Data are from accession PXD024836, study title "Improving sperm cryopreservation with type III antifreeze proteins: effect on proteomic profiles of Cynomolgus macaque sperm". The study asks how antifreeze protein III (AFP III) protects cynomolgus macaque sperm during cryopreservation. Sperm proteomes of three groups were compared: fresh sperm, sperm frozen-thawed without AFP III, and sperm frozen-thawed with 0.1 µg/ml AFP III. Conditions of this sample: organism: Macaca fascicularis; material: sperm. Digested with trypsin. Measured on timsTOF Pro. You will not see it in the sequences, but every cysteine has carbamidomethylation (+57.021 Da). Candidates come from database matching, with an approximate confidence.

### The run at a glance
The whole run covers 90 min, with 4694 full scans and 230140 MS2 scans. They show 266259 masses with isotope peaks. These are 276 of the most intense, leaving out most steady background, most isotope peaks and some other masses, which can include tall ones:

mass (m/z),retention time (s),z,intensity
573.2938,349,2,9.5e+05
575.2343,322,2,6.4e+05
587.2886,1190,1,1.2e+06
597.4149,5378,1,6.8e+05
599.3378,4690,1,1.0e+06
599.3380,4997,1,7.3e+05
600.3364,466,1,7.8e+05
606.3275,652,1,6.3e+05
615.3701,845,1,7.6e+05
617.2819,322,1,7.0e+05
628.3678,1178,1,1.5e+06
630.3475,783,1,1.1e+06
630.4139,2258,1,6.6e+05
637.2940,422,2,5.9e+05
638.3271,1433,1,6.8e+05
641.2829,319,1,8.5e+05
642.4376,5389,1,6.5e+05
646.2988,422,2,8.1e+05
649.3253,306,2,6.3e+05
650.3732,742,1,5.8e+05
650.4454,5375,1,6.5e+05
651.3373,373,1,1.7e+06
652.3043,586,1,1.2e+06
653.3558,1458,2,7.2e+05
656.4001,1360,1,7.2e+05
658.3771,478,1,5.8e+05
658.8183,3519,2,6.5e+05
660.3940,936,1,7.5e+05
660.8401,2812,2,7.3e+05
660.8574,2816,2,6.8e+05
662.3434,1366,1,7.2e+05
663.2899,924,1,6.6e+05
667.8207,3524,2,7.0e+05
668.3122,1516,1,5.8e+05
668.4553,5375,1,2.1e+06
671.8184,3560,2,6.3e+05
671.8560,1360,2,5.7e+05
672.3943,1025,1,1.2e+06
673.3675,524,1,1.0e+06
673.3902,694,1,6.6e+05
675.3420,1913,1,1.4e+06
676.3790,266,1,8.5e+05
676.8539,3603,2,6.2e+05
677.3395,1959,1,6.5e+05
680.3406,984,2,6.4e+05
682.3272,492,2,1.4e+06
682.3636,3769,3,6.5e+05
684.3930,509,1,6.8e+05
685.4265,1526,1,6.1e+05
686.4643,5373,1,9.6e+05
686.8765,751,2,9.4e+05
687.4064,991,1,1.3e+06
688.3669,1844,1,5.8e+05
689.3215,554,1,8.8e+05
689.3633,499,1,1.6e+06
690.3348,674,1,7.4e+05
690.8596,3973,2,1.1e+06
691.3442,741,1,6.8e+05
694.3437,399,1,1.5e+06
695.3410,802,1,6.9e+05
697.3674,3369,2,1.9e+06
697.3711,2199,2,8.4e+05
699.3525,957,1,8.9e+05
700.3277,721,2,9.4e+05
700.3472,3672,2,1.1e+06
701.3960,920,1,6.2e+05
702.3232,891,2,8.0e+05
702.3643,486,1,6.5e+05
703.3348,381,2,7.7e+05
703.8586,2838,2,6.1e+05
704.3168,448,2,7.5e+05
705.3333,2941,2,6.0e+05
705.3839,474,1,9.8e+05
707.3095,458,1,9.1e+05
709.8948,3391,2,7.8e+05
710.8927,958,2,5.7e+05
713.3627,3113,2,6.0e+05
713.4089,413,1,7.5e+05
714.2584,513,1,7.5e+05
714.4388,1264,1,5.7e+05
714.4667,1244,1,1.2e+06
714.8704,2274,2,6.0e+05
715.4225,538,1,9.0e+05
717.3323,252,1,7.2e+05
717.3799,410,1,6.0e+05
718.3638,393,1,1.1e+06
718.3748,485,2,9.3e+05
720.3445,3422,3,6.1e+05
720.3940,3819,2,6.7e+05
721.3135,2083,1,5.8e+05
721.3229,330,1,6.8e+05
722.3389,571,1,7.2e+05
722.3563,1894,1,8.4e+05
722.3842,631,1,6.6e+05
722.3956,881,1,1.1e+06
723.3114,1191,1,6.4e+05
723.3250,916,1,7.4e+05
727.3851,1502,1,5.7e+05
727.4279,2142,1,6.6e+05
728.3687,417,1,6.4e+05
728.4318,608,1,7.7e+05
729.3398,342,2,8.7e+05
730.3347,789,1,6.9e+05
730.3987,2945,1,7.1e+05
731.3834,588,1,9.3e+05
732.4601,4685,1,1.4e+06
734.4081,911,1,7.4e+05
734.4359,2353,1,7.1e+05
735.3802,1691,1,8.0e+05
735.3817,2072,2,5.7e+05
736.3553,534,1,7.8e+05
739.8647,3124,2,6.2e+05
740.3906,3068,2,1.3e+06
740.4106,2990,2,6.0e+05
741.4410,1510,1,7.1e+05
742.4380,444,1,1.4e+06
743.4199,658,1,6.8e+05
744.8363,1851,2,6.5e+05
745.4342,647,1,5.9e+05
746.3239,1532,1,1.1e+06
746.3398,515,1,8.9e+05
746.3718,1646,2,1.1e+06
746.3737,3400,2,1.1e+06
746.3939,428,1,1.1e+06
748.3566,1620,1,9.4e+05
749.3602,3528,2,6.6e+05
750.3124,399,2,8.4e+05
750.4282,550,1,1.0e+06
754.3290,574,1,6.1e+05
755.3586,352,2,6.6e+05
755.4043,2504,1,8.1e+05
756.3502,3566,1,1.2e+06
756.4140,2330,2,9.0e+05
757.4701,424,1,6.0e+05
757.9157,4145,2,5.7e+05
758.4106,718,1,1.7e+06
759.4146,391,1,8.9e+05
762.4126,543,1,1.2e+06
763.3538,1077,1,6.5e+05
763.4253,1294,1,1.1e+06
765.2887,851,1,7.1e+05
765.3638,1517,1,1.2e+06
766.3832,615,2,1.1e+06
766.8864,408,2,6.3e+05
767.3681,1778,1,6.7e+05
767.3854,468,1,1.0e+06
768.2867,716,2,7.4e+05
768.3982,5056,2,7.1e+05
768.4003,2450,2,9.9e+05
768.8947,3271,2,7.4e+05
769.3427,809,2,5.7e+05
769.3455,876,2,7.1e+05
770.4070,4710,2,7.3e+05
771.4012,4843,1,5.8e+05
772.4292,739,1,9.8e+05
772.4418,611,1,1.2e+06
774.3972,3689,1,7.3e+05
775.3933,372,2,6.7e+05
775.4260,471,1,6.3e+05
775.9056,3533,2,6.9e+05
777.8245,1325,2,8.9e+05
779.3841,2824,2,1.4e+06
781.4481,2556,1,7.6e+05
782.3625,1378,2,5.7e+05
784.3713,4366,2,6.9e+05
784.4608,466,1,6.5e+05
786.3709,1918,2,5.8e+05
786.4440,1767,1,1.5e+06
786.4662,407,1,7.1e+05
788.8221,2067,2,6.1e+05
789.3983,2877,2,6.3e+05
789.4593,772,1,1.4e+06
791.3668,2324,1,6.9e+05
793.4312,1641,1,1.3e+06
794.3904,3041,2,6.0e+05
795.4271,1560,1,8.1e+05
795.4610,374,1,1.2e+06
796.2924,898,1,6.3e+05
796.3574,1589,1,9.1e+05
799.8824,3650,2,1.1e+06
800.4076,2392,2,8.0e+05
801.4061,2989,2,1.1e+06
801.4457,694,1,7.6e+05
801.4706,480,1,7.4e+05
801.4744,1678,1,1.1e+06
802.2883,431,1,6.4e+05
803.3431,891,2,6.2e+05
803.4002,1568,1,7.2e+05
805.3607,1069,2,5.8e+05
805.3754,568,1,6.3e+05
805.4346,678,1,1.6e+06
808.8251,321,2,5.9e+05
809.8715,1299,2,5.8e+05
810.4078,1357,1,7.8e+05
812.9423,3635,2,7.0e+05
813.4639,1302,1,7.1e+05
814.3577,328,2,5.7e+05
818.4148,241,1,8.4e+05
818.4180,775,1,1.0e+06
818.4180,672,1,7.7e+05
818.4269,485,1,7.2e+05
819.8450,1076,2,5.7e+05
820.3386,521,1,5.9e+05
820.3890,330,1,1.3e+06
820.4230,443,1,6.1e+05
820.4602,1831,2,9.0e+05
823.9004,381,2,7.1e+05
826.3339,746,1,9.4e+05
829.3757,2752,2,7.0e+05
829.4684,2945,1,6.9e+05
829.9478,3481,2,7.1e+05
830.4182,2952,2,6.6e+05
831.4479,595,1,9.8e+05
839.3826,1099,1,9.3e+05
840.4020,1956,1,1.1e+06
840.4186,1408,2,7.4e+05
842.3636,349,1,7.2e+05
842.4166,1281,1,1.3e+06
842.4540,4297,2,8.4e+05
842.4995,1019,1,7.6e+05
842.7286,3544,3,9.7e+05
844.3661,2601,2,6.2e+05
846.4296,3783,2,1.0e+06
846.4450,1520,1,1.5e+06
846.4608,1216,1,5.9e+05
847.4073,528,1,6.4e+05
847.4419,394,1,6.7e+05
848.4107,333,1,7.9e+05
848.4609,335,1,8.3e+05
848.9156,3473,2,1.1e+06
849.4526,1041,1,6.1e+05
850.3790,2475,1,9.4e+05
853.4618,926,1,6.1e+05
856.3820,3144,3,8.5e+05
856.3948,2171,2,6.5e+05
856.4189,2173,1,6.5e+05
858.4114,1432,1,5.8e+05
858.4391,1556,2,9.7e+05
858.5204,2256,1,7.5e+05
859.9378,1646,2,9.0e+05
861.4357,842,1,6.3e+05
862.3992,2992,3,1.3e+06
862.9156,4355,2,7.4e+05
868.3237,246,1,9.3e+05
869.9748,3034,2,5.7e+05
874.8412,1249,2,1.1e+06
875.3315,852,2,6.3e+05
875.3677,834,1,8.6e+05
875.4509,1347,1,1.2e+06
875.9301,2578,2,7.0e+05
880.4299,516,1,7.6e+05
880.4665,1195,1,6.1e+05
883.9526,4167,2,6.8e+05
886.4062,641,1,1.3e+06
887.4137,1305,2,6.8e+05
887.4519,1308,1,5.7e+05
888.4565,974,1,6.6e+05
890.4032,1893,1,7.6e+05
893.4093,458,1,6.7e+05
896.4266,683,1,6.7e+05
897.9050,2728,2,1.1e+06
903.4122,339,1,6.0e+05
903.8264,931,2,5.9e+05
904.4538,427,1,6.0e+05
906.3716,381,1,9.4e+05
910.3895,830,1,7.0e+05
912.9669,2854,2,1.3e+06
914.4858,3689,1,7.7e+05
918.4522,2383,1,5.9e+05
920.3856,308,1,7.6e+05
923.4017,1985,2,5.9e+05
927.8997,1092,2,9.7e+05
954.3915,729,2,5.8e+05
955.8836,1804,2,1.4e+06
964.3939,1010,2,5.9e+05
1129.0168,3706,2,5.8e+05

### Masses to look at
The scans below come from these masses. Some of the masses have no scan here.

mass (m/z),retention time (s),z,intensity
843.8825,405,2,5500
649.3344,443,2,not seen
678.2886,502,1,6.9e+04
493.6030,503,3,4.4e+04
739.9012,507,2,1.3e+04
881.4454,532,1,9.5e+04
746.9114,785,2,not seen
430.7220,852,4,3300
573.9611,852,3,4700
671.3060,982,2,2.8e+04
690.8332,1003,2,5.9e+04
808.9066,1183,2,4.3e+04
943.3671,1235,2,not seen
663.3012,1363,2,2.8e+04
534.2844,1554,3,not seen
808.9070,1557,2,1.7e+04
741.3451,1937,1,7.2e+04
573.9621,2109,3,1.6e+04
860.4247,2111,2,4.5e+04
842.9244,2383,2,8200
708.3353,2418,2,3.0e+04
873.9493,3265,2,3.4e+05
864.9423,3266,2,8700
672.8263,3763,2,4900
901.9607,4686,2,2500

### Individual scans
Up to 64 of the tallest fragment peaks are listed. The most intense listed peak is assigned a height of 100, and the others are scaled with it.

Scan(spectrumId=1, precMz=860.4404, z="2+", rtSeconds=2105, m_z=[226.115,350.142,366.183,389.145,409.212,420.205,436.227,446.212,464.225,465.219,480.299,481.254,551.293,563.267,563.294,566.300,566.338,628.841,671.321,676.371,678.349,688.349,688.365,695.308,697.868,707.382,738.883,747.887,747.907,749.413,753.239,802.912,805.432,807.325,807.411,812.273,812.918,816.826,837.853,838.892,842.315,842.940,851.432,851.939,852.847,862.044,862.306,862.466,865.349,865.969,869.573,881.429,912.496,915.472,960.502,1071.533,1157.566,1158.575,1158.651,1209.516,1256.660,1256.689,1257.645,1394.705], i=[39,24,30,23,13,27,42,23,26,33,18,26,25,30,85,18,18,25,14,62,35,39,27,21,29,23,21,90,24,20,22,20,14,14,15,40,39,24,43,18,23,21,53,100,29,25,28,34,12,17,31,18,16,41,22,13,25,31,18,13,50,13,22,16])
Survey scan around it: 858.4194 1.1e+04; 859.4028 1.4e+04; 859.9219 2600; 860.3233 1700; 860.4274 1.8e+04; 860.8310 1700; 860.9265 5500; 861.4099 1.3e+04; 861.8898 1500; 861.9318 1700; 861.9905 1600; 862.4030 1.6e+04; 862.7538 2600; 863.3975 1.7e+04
Identified fragments: y(3) 409.21, y(5) 551.29, y(6) 688.35, y(8) 915.47, y(11) 1256.66, y(11)(2+) 628.84, y(13)(2+) 747.89, b(2) 226.12, b(4) 464.23, b(5) 563.29, b(6) 676.37, b(7) 805.43, y(6)-17 671.32, y(12)-18(2+) 688.37, y(13)-18(2+) 738.88, y(14)-18(2+) 802.91, b(4)-18 446.21, a(4) 436.23, parent-18(2+) 851.43, parent-17(2+) 851.94
Potential peptides:
1) PQTHVIENLHAAAYR (prob. 0.99)

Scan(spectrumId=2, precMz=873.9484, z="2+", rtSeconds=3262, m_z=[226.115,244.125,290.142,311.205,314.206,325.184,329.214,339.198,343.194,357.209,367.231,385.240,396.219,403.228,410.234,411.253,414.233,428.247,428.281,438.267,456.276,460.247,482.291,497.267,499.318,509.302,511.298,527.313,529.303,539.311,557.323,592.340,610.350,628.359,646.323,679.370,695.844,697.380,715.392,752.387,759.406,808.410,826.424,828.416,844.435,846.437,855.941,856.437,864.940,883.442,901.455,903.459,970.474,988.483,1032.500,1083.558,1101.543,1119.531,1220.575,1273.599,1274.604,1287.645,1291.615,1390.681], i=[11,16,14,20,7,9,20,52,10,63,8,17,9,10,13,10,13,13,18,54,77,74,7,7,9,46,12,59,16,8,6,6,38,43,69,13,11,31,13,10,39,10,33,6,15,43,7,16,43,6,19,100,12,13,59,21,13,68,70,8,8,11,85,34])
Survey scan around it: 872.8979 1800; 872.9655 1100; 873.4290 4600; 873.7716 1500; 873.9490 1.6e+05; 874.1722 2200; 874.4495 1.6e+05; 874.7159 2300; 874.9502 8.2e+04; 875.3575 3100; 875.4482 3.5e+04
Identified fragments: y(2) 290.14, y(3) 403.23, y(4) 460.25, y(5) 646.32, y(6) 759.41, y(7) 846.44, y(8) 903.46, y(9) 1032.50, y(10) 1119.53, y(11) 1220.58, y(12) 1291.62, y(13) 1390.68, y(13)(2+) 695.84, y(14)(2+) 752.39, b(3) 244.13, b(4) 357.21, b(5) 456.28, b(6) 527.31, b(7) 628.36, b(8) 715.39, b(9) 844.44, b(10) 901.46, b(11) 988.48, b(13) 1287.65, y(12)-18 1273.60, b(3)-18 226.12, b(4)-18 339.20, b(5)-18 438.27, b(6)-18 509.30, b(7)-18 610.35, b(8)-18 697.38, b(9)-18 826.42, b(10)-18 883.44, b(11)-18 970.47, b(12)-18 1083.56, a(4) 329.21, a(5) 428.28, a(6) 499.32, parent-18(2+) 864.94, int. TIV 314.21, int. ATIV 385.24, y(12)-18 13C 1274.60
Potential peptides:
1) AATIVATSEGSLWGLDR (prob. 0.99)

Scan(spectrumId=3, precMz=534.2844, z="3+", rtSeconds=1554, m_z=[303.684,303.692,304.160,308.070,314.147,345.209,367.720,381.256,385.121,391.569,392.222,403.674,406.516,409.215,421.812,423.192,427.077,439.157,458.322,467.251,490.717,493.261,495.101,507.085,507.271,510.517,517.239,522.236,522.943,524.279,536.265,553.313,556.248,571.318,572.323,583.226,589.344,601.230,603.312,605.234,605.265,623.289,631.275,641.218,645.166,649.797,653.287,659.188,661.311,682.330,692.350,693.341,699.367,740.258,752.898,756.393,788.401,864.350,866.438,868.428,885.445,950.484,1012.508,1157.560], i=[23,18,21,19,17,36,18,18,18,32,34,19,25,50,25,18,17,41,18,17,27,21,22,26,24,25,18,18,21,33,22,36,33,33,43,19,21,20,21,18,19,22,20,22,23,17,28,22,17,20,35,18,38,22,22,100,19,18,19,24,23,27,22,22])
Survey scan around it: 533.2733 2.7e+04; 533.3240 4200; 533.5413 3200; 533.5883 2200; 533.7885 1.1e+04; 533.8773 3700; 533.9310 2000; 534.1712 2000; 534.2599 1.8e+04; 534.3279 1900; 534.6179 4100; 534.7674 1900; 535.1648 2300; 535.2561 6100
Identified fragments: y(2) 304.16, y(5) 571.32, y(6) 699.37, y(7) 756.39, y(9) 1012.51, b(5) 589.34, y(5)-18 553.31, y(8)-18 866.44, b(5)-17 572.32, b(8)-17 885.45, int. HQQQ 522.24
Potential peptides:
1) PLLHQQQGQGPLER (prob. 0.70)
2) none of these (prob. 0.30)

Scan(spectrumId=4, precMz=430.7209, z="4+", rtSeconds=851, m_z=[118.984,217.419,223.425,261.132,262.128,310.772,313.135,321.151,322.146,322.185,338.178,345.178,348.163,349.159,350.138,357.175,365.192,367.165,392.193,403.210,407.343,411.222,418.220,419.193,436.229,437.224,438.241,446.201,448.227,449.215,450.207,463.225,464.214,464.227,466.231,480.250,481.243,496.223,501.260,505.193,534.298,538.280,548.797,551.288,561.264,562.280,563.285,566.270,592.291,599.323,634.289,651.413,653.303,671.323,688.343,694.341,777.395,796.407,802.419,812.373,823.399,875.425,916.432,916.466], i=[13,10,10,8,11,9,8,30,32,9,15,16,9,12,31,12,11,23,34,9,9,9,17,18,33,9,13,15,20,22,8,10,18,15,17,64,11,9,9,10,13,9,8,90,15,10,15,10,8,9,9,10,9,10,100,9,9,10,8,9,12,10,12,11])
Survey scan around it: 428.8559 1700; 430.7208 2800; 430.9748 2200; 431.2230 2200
Same neutral mass as scan 1, at another charge, but 21 min earlier. Shared peaks include scan 1's b(4), b(5), y(5) and y(6).
Identified fragments: y(2) 338.18, y(4) 480.25, y(5) 551.29, y(6) 688.34, b(4) 464.23, b(5) 563.29, b(7)(2+) 403.21, y(2)-17 321.15, y(3)-17 392.19, y(4)-17 463.23, y(6)-17 671.32, b(4)-18 446.20, int. LHA 322.19, int. QTH-18 349.16, int. IEN 357.18, int. QTH 367.17
Potential peptides:
1) PQTHVIENLHAAAYR (prob. 0.99)

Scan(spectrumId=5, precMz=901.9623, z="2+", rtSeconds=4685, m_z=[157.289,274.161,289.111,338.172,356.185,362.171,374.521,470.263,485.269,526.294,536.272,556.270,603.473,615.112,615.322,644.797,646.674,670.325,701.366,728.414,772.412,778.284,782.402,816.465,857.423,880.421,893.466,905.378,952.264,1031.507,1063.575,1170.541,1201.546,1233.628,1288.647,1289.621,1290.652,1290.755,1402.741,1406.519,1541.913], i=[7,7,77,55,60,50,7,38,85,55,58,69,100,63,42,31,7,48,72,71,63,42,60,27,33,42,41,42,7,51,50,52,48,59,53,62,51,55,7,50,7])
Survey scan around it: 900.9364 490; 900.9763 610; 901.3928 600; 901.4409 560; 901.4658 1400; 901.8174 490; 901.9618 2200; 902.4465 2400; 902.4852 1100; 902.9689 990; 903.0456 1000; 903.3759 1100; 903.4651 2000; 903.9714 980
Identified fragments: y(5) 615.32, y(9) 1031.51, y(12) 1288.65, y(13)(2+) 701.37, b(3) 289.11, b(8) 772.41
Potential peptides:
1) SSNILGSLESSLSHLMK (prob. 0.75)
2) none of these (prob. 0.25)

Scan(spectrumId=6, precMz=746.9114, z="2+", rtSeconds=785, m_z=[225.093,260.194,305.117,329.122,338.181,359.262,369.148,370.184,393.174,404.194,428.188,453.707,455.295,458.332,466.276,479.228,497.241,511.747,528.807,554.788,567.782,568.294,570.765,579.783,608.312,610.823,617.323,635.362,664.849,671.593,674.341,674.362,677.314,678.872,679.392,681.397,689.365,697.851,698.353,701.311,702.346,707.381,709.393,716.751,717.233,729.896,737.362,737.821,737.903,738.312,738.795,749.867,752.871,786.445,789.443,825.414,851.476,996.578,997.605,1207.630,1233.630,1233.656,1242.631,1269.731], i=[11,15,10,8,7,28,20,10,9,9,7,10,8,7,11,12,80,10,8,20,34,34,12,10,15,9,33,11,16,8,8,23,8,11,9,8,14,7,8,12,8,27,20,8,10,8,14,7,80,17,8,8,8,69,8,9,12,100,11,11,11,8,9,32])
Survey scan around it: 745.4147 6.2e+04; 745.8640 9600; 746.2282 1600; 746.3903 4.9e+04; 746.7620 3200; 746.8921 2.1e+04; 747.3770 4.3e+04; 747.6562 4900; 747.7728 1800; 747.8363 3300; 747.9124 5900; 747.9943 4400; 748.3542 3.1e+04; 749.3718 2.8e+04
Identified fragments: y(2) 260.19, y(3) 359.26, y(4) 458.33, y(7) 786.45, y(9) 996.58, b(2) 225.09, b(4) 369.15, b(5) 497.24, b(7) 707.38, b(11)(2+) 567.78, b(12) 1233.63, b(12)(2+) 617.32, b(5)-18 479.23, b(7)-18 689.37, b(12)-18(2+) 608.31, b(13)-18(2+) 664.85, parent-18(2+) 737.90, int. PAC 329.12, int. PACV 428.19
Potential peptides:
1) HSSGKPIPACVVLK (prob. 0.90)

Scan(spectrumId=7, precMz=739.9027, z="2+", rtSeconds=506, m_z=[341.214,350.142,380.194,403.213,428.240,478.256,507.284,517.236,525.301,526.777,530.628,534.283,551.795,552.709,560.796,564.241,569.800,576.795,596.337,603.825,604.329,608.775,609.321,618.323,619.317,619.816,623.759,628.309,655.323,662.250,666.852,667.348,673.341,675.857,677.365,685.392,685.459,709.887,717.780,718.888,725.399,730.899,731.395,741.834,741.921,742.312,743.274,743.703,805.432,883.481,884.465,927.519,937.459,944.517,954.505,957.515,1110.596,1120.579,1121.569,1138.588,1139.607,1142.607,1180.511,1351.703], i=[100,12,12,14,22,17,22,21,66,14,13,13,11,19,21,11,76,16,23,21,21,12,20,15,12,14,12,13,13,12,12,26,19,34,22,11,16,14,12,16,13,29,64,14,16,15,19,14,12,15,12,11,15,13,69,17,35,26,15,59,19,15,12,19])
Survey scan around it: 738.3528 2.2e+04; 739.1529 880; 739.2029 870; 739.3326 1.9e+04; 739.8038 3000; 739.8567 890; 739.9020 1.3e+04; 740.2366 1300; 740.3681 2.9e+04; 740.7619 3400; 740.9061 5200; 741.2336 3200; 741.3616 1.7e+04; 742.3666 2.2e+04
Identified fragments: y(3) 341.21, y(4) 428.24, y(5) 525.30, y(6) 596.34, y(11)(2+) 619.32, y(12)(2+) 675.86, b(4) 517.24, b(5) 673.34, b(7) 883.48, b(8) 954.51, b(10) 1138.59, b(10)(2+) 569.80, b(11)(2+) 618.32, b(12)(2+) 666.85, y(5)-18 507.28, y(12)-17(2+) 667.35, b(5)-18 655.32, b(10)-18 1120.58, b(10)-17 1121.57, b(10)-18(2+) 560.80, b(11)-18(2+) 609.32, a(10) 1110.60, parent-18(2+) 730.90, parent-17(2+) 731.40, y(11)(2+) 13C 619.82
Potential peptides:
1) KLCDRPLAPSPPK (prob. 0.99)

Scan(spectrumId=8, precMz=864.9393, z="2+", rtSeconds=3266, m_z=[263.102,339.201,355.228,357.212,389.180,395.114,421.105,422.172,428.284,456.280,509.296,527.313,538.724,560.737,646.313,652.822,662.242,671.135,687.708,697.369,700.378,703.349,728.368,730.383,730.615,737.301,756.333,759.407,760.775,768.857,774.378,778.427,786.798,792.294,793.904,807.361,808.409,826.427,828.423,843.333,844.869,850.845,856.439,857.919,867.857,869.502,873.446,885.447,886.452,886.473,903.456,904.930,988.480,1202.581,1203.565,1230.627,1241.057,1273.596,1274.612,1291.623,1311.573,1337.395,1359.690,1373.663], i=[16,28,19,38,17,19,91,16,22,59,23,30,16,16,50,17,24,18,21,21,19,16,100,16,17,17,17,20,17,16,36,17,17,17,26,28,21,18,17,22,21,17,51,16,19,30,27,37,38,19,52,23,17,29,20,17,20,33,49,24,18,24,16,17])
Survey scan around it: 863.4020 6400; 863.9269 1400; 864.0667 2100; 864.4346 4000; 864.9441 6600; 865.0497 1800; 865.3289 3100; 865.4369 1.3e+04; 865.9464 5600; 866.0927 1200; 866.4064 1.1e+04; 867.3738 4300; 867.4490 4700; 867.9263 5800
Identified fragments: y(5) 646.31, y(6) 759.41, y(7) 828.42, y(8) 885.45, y(11) 1202.58, y(12) 1273.60, y(15)(2+) 793.90, b(4) 357.21, b(5) 456.28, b(6) 527.31, b(4)-18 339.20, b(6)-18 509.30, b(8)-18 697.37, b(9)-18 826.43, a(5) 428.28, parent-17(2+) 856.44, y(8) 13C 886.45
Potential peptides:
1) AATIVATSEGS[-18.0106]LWGLDR (prob. 0.10)
2) AATIVAT[-18.0106]SEGSLWGLDR (prob. 0.10)
3) AATIVATSE[-18.0106]GSLWGLDR (prob. 0.10)
4) AATIVATS[-18.0106]EGSLWGLDR (prob. 0.05)
5) none of these (prob. 0.65)
These differ only in where the modification sits.

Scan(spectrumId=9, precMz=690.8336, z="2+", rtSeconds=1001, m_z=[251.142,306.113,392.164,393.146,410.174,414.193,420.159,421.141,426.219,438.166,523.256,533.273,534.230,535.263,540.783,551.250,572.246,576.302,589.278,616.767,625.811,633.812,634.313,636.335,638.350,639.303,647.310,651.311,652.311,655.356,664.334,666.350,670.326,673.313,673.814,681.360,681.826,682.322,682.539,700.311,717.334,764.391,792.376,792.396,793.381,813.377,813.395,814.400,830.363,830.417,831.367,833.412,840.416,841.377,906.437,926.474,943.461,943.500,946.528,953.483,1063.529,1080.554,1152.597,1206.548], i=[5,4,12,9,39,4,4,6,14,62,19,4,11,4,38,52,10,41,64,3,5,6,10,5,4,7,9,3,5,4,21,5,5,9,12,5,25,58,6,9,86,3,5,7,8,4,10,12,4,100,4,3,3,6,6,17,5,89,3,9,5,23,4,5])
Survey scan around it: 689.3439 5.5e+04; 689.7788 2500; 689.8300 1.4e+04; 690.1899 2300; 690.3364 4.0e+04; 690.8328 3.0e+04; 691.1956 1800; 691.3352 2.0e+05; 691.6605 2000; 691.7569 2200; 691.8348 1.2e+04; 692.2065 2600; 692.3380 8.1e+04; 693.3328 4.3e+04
Identified fragments: y(3) 426.22, y(4) 589.28, y(5) 717.33, y(6) 830.42, y(7) 943.50, y(8) 1080.55, y(8)(2+) 540.78, y(9)(2+) 576.30, y(10)(2+) 633.81, b(4) 438.17, b(5) 551.25, b(6) 664.33, b(7) 792.40, b(10) 1206.55, y(4)-17 572.25, y(5)-17 700.31, y(6)-17 813.40, y(7)-17 926.47, y(8)-17 1063.53, b(4)-18 420.16, b(4)-17 421.14, b(5)-17 534.23, b(6)-17 647.31, a(4) 410.17, a(5) 523.26, a(6) 636.34, a(7) 764.39, parent-18(2+) 681.83, parent-17(2+) 682.32, y(10)(2+) 13C 634.31
Potential peptides:
1) NDAHLLQYNHR (prob. 0.99)

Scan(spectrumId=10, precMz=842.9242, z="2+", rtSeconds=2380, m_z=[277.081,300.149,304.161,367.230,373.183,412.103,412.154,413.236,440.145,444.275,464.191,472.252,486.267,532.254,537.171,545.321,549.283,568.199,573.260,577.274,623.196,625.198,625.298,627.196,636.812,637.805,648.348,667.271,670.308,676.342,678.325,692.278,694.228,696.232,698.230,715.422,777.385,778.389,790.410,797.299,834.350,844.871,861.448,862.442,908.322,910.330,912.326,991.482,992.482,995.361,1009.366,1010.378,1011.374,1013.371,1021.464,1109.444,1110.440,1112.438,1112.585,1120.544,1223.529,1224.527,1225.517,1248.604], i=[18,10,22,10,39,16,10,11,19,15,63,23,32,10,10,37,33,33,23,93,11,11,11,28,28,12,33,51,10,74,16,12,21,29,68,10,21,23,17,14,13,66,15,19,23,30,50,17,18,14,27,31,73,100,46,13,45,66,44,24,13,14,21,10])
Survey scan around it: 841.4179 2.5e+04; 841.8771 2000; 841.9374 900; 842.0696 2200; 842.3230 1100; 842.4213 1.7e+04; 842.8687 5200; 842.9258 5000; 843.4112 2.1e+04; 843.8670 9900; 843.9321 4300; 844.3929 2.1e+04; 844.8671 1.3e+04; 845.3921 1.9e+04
Identified fragments: y(4) 444.28, y(5) 545.32, y(7) 715.42, y(11) 1112.59, y(12)(2+) 636.81, y(15)(2+) 778.39, b(3) 300.15, b(4) 413.24, b(5) 573.26, b(6) 670.31, b(12)-17 1224.53
Potential peptides:
1) ELGICPNDAAVTPISK (prob. 0.80)
2) none of these (prob. 0.20)

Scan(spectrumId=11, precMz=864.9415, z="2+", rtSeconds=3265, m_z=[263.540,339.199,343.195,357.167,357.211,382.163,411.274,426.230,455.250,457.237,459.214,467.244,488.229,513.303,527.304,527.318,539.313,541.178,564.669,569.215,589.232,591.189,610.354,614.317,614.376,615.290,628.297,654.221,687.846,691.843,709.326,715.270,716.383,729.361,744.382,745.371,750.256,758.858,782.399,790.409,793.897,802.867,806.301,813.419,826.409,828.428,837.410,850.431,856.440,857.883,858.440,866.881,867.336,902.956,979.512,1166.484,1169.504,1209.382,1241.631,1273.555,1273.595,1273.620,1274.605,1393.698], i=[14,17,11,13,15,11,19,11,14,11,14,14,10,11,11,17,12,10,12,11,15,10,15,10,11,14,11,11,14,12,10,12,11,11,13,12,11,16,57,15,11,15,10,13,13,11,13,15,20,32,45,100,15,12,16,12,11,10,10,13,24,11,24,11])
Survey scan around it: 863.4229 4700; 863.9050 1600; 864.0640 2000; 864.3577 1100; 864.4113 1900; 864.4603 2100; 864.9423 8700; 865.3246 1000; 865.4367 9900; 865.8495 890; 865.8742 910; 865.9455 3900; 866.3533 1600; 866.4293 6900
Identified fragments: y(7) 828.43, y(12) 1273.62, y(15)(2+) 793.90, b(4) 357.21, b(6) 527.32, y(12)-18(2+) 628.30, b(4)-18 339.20, b(7)-18 610.35, b(9)-18 826.41, parent-17(2+) 856.44
Potential peptides:
1) AATIVATSEGS[-18.0106]LWGLDR (prob. 0.15)
2) AATIVATSEGSLWGLD[-18.0106]R (prob. 0.15)
3) none of these (prob. 0.70)
These differ only in where the modification sits.

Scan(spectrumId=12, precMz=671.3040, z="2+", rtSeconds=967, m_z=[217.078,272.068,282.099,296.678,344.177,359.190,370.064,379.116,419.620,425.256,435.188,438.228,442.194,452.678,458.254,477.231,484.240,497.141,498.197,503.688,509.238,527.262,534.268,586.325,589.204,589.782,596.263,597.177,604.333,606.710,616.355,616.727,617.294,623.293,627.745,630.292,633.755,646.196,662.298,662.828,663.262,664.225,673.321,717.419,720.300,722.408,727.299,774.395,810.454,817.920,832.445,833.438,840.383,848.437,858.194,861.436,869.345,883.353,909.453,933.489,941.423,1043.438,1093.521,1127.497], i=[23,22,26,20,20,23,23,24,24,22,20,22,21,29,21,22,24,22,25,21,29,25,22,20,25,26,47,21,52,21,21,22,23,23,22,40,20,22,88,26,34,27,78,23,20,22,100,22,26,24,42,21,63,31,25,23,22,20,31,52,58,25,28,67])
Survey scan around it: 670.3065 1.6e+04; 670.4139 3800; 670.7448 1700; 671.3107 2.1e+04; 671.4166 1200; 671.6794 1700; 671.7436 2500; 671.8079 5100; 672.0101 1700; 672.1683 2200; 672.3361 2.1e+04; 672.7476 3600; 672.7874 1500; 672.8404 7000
Identified fragments: y(5) 604.33, y(6) 717.42, y(7) 832.45, y(8) 933.49, y(9) 1093.52, y(5)-18 586.33, parent-18(2+) 662.30
Potential peptides:
1) M[+15.9949]TCTDINTLTR (prob. 0.90)

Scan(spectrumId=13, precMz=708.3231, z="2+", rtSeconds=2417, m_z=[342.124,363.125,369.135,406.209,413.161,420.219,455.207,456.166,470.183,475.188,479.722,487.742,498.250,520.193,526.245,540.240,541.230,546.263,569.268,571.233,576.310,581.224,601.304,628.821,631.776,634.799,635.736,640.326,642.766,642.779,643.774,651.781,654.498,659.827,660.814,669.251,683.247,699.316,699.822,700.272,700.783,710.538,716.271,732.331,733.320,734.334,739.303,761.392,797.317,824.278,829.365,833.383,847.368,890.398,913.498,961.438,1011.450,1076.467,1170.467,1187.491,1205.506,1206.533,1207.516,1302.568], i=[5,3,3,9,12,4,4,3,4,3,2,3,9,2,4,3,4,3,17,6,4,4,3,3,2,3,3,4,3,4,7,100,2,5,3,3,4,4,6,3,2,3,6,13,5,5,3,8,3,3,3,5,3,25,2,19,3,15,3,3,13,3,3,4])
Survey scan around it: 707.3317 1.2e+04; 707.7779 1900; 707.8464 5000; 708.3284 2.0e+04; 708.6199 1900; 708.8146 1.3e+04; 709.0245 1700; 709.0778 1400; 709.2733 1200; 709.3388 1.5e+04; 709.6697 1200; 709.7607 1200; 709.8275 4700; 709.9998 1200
Identified fragments: y(3) 406.21, y(4) 569.27, y(5) 732.33, y(6) 833.38, y(7) 890.40, y(8) 961.44, y(9) 1076.47, y(10) 1205.51, y(11) 1302.57, y(11)(2+) 651.78, b(4) 455.21, b(5) 526.25, b(8) 847.37, b(10) 1170.47, y(10)-18 1187.49, y(11)-18(2+) 642.78, b(8)-18 829.37, a(5) 498.25, parent-18(2+) 699.32, int. PED 342.12, int. PEDA 413.16, int. PEDAG 470.18, int. PEDAGT 571.23, parent-18(2+) 13C 699.82
Potential peptides:
1) LPEDAGTYYCVK (prob. 0.99)

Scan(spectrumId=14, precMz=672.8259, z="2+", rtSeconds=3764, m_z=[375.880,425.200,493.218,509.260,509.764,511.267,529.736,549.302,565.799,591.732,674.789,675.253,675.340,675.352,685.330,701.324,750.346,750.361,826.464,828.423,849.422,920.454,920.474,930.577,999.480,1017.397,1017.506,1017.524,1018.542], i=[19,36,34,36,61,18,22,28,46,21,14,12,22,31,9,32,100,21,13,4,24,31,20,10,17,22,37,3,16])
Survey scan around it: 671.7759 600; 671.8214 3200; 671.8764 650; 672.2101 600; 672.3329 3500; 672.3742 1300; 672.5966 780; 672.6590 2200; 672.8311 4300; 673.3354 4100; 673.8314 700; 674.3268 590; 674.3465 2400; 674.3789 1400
Identified fragments: y(3) 493.22, y(6) 750.36, y(7) 849.42, y(8) 920.47, y(9) 1017.52, y(9)(2+) 509.26, y(10)(2+) 565.80, b(4) 425.20
Potential peptides:
1) [+42.0106]-GDIPAVGLSCWK (prob. 0.99)

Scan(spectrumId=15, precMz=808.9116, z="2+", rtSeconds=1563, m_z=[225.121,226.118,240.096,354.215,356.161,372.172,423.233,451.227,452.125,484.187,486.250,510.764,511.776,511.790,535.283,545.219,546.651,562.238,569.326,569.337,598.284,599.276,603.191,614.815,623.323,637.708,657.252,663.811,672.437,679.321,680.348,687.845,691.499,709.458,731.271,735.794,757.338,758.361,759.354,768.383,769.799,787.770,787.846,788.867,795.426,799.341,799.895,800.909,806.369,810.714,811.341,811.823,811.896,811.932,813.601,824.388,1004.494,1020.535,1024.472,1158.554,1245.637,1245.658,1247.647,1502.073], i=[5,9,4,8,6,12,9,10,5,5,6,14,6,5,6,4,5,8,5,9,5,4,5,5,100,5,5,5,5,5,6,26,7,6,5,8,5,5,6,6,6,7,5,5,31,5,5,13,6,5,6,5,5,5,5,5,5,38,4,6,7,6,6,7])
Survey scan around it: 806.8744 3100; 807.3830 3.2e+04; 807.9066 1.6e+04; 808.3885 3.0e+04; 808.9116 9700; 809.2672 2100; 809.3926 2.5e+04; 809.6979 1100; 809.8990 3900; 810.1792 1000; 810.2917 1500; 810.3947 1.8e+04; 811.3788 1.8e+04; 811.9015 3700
Identified fragments: y(5) 569.34, y(7) 795.43, y(9) 1020.54, y(11) 1245.64, y(11)(2+) 623.32, y(12)(2+) 687.85, b(3) 372.17, y(11)-17(2+) 614.82, b(2)-18 225.12, parent-18(2+) 799.90, int. PQ 226.12, int. PQPQ 451.23
Potential peptides:
1) EIEPQPQPEPTPVR (prob. 0.90)

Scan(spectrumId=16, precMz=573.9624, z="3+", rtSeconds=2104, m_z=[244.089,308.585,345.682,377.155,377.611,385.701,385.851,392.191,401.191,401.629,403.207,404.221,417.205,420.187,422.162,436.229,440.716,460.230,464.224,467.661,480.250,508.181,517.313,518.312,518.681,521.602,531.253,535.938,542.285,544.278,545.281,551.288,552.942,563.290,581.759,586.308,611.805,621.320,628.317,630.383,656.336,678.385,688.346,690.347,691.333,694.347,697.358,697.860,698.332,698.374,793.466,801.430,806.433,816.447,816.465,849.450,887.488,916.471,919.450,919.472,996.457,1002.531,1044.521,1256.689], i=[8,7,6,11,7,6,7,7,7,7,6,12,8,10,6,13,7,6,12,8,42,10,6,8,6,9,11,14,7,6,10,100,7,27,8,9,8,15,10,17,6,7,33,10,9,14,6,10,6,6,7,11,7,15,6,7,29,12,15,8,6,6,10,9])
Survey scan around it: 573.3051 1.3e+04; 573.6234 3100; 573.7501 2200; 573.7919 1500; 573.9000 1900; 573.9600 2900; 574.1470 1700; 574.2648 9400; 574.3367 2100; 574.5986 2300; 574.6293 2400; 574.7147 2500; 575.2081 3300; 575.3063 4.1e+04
Same neutral mass as scan 1, at another charge and at about the same time. The peaks in common include that scan's b(4), b(5), y(5) and y(6).
Identified fragments: y(4) 480.25, y(5) 551.29, y(6) 688.35, y(7) 801.43, y(9) 1044.52, y(11) 1256.69, y(12)(2+) 697.36, b(4) 464.22, b(5) 563.29, b(7)(2+) 403.21, b(8) 919.47, b(8)(2+) 460.23, b(12)(2+) 656.34, y(3)-17 392.19, b(5)-18 545.28, b(11)-18(2+) 611.81, a(4) 436.23, y(12)(2+) 13C 697.86
Potential peptides:
1) PQTHVIENLHAAAYR (prob. 0.99)

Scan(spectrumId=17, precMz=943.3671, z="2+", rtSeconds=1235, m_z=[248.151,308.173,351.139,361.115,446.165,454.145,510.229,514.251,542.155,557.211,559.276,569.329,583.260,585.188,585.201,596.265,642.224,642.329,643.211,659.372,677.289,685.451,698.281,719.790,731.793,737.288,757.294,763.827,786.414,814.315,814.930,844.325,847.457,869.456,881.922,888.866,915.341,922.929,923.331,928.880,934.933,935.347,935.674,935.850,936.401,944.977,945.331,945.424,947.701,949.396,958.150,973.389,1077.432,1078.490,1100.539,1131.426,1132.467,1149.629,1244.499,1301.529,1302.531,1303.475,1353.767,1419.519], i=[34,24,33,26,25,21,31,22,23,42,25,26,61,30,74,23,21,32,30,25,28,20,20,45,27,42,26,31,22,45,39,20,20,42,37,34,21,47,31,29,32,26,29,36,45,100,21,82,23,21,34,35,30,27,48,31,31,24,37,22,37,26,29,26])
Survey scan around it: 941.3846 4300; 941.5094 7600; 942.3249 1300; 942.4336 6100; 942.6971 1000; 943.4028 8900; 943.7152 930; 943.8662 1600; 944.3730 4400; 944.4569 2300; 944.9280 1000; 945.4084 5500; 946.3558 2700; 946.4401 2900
Identified fragments: y(4) 583.26, y(5) 698.28, y(8) 1131.43, y(9) 1244.50, y(10) 1301.53, y(11)(2+) 719.79, b(3) 361.12, b(5) 585.20, b(6) 642.22, b(8) 915.34, b(11) 1303.48, y(8)-18(2+) 557.21, b(7)-18 737.29
Potential peptides:
1) AECSHGLCCLDCTFR (prob. 0.99)

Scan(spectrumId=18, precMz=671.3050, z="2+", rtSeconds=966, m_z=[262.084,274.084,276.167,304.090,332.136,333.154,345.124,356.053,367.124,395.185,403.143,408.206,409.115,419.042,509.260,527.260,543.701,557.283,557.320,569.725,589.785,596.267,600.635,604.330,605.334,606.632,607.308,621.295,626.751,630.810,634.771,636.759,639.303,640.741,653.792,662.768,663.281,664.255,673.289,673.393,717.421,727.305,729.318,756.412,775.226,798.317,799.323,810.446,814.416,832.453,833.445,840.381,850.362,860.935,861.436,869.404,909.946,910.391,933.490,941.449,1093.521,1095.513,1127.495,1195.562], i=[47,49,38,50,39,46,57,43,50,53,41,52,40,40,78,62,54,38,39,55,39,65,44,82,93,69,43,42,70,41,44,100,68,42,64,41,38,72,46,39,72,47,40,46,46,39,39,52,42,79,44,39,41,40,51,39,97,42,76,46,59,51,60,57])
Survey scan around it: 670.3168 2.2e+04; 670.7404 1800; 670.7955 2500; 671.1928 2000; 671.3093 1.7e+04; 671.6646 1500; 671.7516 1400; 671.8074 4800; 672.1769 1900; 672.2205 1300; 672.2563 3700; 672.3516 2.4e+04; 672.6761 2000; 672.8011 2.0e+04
The same precursor as scan 12 and at about the same time. Shared peaks include that scan's y(5), y(6), y(7), y(8) and y(9).
Identified fragments: y(2) 276.17, y(5) 604.33, y(6) 717.42, y(7) 832.45, y(8) 933.49, y(9) 1093.52, b(3) 409.12, y(7)-17(2+) 408.21, parent-64(2+) 639.30
Potential peptides:
1) M[+15.9949]TCTDINTLTR (prob. 0.85)
2) none of these (prob. 0.15)

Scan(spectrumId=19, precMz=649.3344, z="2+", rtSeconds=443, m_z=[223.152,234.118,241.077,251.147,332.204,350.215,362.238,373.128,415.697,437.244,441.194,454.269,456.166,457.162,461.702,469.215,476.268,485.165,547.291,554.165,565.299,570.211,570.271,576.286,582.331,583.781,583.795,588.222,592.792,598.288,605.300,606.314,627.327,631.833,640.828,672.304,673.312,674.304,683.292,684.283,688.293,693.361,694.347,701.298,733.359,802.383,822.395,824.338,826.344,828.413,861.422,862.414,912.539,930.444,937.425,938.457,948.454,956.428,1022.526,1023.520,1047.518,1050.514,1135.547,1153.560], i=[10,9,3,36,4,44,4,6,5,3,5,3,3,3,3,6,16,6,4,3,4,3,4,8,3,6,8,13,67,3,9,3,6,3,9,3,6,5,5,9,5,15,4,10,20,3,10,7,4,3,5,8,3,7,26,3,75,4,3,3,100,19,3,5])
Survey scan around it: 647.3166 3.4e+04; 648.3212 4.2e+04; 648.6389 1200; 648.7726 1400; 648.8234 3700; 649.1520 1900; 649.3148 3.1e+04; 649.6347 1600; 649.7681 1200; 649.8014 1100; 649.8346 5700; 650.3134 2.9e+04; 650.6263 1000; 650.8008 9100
Identified fragments: y(4) 476.27, y(5) 605.30, y(6) 733.36, y(7) 861.42, y(8) 948.45, y(9) 1047.52, y(10)(2+) 592.79, b(2) 251.15, b(3) 350.22, b(4) 437.24, b(5) 565.30, b(6) 693.36, b(7) 822.40, b(8) 937.43, b(8)(2+) 469.22, b(9) 1050.51, b(10)(2+) 576.29, y(8)-18 930.44, y(10)-18(2+) 583.80, b(3)-18 332.20, b(5)-18 547.29, a(2) 223.15, parent-17(2+) 640.83
Potential peptides:
1) LHVSQQEDITK (prob. 0.99)

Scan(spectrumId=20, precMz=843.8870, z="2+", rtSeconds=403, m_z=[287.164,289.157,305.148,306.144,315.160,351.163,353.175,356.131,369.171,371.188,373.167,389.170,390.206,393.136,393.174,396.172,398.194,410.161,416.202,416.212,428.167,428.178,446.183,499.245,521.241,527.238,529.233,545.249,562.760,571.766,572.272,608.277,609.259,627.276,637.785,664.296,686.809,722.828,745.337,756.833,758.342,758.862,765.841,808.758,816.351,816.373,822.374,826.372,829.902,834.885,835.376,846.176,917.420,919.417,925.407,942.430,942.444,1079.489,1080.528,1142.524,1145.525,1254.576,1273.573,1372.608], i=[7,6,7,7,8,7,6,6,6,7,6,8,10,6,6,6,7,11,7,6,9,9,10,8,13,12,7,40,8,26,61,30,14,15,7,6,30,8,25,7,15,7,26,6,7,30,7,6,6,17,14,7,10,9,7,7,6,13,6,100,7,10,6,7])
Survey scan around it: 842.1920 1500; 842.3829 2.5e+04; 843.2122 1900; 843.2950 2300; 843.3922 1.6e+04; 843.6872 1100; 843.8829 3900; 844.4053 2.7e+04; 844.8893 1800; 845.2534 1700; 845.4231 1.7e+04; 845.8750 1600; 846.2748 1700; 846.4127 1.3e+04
Identified fragments: y(2) 289.16, y(3) 390.21, y(4) 521.24, y(5) 608.28, y(6) 745.34, y(7) 816.37, y(8) 917.42, y(10) 1142.52, y(10)(2+) 571.77, y(12) 1372.61, y(12)(2+) 686.81, y(14)(2+) 765.84, b(4) 315.16, b(5) 416.21, b(6) 545.25, b(10) 942.44, b(11) 1079.49, b(15)(2+) 756.83, y(10)-18(2+) 562.76, y(11)-18(2+) 627.28, b(5)-18 398.19, b(6)-18 527.24, b(10)-17 925.41, parent-18(2+) 834.89, parent-17(2+) 835.38
Potential peptides:
1) GVSATEPQTAHSMTNR (prob. 0.99)

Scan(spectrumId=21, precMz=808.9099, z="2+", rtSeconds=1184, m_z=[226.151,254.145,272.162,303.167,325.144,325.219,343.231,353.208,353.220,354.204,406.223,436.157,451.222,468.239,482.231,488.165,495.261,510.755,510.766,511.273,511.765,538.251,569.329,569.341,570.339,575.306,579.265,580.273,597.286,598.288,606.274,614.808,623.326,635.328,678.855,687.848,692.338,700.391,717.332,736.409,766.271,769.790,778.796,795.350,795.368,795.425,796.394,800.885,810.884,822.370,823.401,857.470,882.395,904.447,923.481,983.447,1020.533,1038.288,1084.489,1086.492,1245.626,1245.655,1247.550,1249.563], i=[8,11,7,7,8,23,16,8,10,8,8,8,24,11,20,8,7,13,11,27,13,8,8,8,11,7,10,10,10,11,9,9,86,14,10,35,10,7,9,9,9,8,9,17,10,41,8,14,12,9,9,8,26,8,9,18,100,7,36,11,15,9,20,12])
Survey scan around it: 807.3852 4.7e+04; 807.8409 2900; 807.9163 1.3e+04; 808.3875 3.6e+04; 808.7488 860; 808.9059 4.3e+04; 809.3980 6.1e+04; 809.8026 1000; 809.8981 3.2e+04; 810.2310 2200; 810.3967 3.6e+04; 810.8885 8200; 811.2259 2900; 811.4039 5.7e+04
The same precursor as scan 15, but 6 min earlier. Shared peaks include scan 15's y(5), y(7), y(9), y(11), y(11)(2+) and y(12)(2+).
Identified fragments: y(5) 569.34, y(7) 795.43, y(8) 923.48, y(9) 1020.53, y(9)(2+) 510.77, y(11) 1245.66, y(11)(2+) 623.33, y(12)(2+) 687.85, b(5) 597.29, y(3)-17 354.20, y(11)-17(2+) 614.81, y(12)-18(2+) 678.86, b(4)-18 451.22, b(5)-18 579.27, int. IEPQ 468.24
Potential peptides:
1) EIEPQPQPEPTPVR (prob. 0.90)

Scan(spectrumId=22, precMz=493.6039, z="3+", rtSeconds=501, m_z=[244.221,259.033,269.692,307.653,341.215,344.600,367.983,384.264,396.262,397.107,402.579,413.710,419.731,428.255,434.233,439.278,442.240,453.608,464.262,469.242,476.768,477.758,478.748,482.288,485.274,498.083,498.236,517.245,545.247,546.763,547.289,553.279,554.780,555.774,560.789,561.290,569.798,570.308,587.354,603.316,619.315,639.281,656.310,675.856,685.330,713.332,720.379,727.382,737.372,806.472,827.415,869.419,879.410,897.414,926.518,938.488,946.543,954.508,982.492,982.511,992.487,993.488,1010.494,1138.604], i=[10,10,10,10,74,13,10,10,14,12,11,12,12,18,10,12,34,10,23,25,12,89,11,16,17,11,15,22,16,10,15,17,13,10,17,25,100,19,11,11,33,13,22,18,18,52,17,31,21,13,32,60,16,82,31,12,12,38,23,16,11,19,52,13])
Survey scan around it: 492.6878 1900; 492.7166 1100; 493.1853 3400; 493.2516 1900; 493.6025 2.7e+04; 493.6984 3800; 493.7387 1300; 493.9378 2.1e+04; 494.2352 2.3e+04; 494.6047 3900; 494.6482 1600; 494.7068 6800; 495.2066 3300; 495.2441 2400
The same neutral mass as scan 7, at another charge and at about the same time. Recurring here: scan 7's b(8), b(10)(2+), y(3), y(11)(2+) and y(12)(2+).
Identified fragments: y(3) 341.22, y(8) 806.47, y(11)(2+) 619.32, y(12)(2+) 675.86, b(7)(2+) 442.24, b(8) 954.51, b(8)(2+) 477.76, b(10)(2+) 569.80, b(5)-17 656.31, b(8)-17(2+) 469.24, b(10)-18(2+) 560.79, b(10)-17(2+) 561.29, a(8) 926.52, int. LCDR 545.25
Potential peptides:
1) KLCDRPLAPSPPK (prob. 0.99)

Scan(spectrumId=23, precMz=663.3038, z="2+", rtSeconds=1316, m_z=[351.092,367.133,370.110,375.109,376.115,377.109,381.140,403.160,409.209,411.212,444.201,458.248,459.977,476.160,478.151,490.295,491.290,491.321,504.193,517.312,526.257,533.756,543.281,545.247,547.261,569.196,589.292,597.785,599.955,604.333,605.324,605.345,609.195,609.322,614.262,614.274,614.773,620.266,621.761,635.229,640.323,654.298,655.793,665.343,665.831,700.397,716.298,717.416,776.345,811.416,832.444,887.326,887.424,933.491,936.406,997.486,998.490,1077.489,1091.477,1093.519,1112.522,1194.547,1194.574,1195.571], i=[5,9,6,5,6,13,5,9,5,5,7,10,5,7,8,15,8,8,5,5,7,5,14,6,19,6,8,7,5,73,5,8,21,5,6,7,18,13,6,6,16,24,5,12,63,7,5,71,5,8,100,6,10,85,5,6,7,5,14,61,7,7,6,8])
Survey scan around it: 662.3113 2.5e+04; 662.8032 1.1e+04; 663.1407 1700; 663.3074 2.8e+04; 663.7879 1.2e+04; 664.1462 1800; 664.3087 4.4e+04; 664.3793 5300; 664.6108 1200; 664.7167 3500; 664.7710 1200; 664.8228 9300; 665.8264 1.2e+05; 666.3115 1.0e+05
Compared with scan 12, this peptide measures about 16.00 Da lighter. The peaks in common include that scan's y(5), y(6), y(7), y(8) and y(9).
Identified fragments: y(4) 490.30, y(5) 604.33, y(6) 717.42, y(7) 832.44, y(8) 933.49, y(9) 1093.52, y(9)(2+) 547.26, y(10) 1194.57, y(10)(2+) 597.79, b(5) 609.20, y(6)-17 700.40, y(8)-18(2+) 458.25, b(3)-18 375.11, b(4)-18 476.16, parent-18(2+) 654.30, int. CTD 377.11, y(10) 13C 1195.57
Potential peptides:
1) MTCTDINTLTR (prob. 0.99)

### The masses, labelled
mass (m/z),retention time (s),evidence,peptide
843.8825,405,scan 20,GVSATEPQTAHSMTNR
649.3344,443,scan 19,LHVSQQEDITK
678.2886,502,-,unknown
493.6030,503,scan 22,KLCDRPLAPSPPK
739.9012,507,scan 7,KLCDRPLAPSPPK
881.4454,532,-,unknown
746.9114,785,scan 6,HSSGKPIPACVVLK
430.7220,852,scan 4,PQTHVIENLHAAAYR
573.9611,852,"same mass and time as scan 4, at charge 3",PQTHVIENLHAAAYR
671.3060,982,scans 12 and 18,M[+15.9949]TCTDINTLTR
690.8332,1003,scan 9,NDAHLLQYNHR
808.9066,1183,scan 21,EIEPQPQPEPTPVR
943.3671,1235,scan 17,AECSHGLCCLDCTFR
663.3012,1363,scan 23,MTCTDINTLTR
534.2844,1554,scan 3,PLLHQQQGQGPLER (uncertain)
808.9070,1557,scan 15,EIEPQPQPEPTPVR
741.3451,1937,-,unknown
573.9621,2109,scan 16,PQTHVIENLHAAAYR
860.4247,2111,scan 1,PQTHVIENLHAAAYR
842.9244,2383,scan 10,ELGICPNDAAVTPISK (uncertain)
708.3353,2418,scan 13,LPEDAGTYYCVK
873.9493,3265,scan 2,AATIVATSEGSLWGLDR
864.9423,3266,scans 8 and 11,AATIVATSEGS[-18.0106]LWGLDR (only a guess)
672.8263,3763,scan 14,[+42.0106]-GDIPAVGLSCWK
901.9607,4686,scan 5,SSNILGSLESSLSHLMK (uncertain)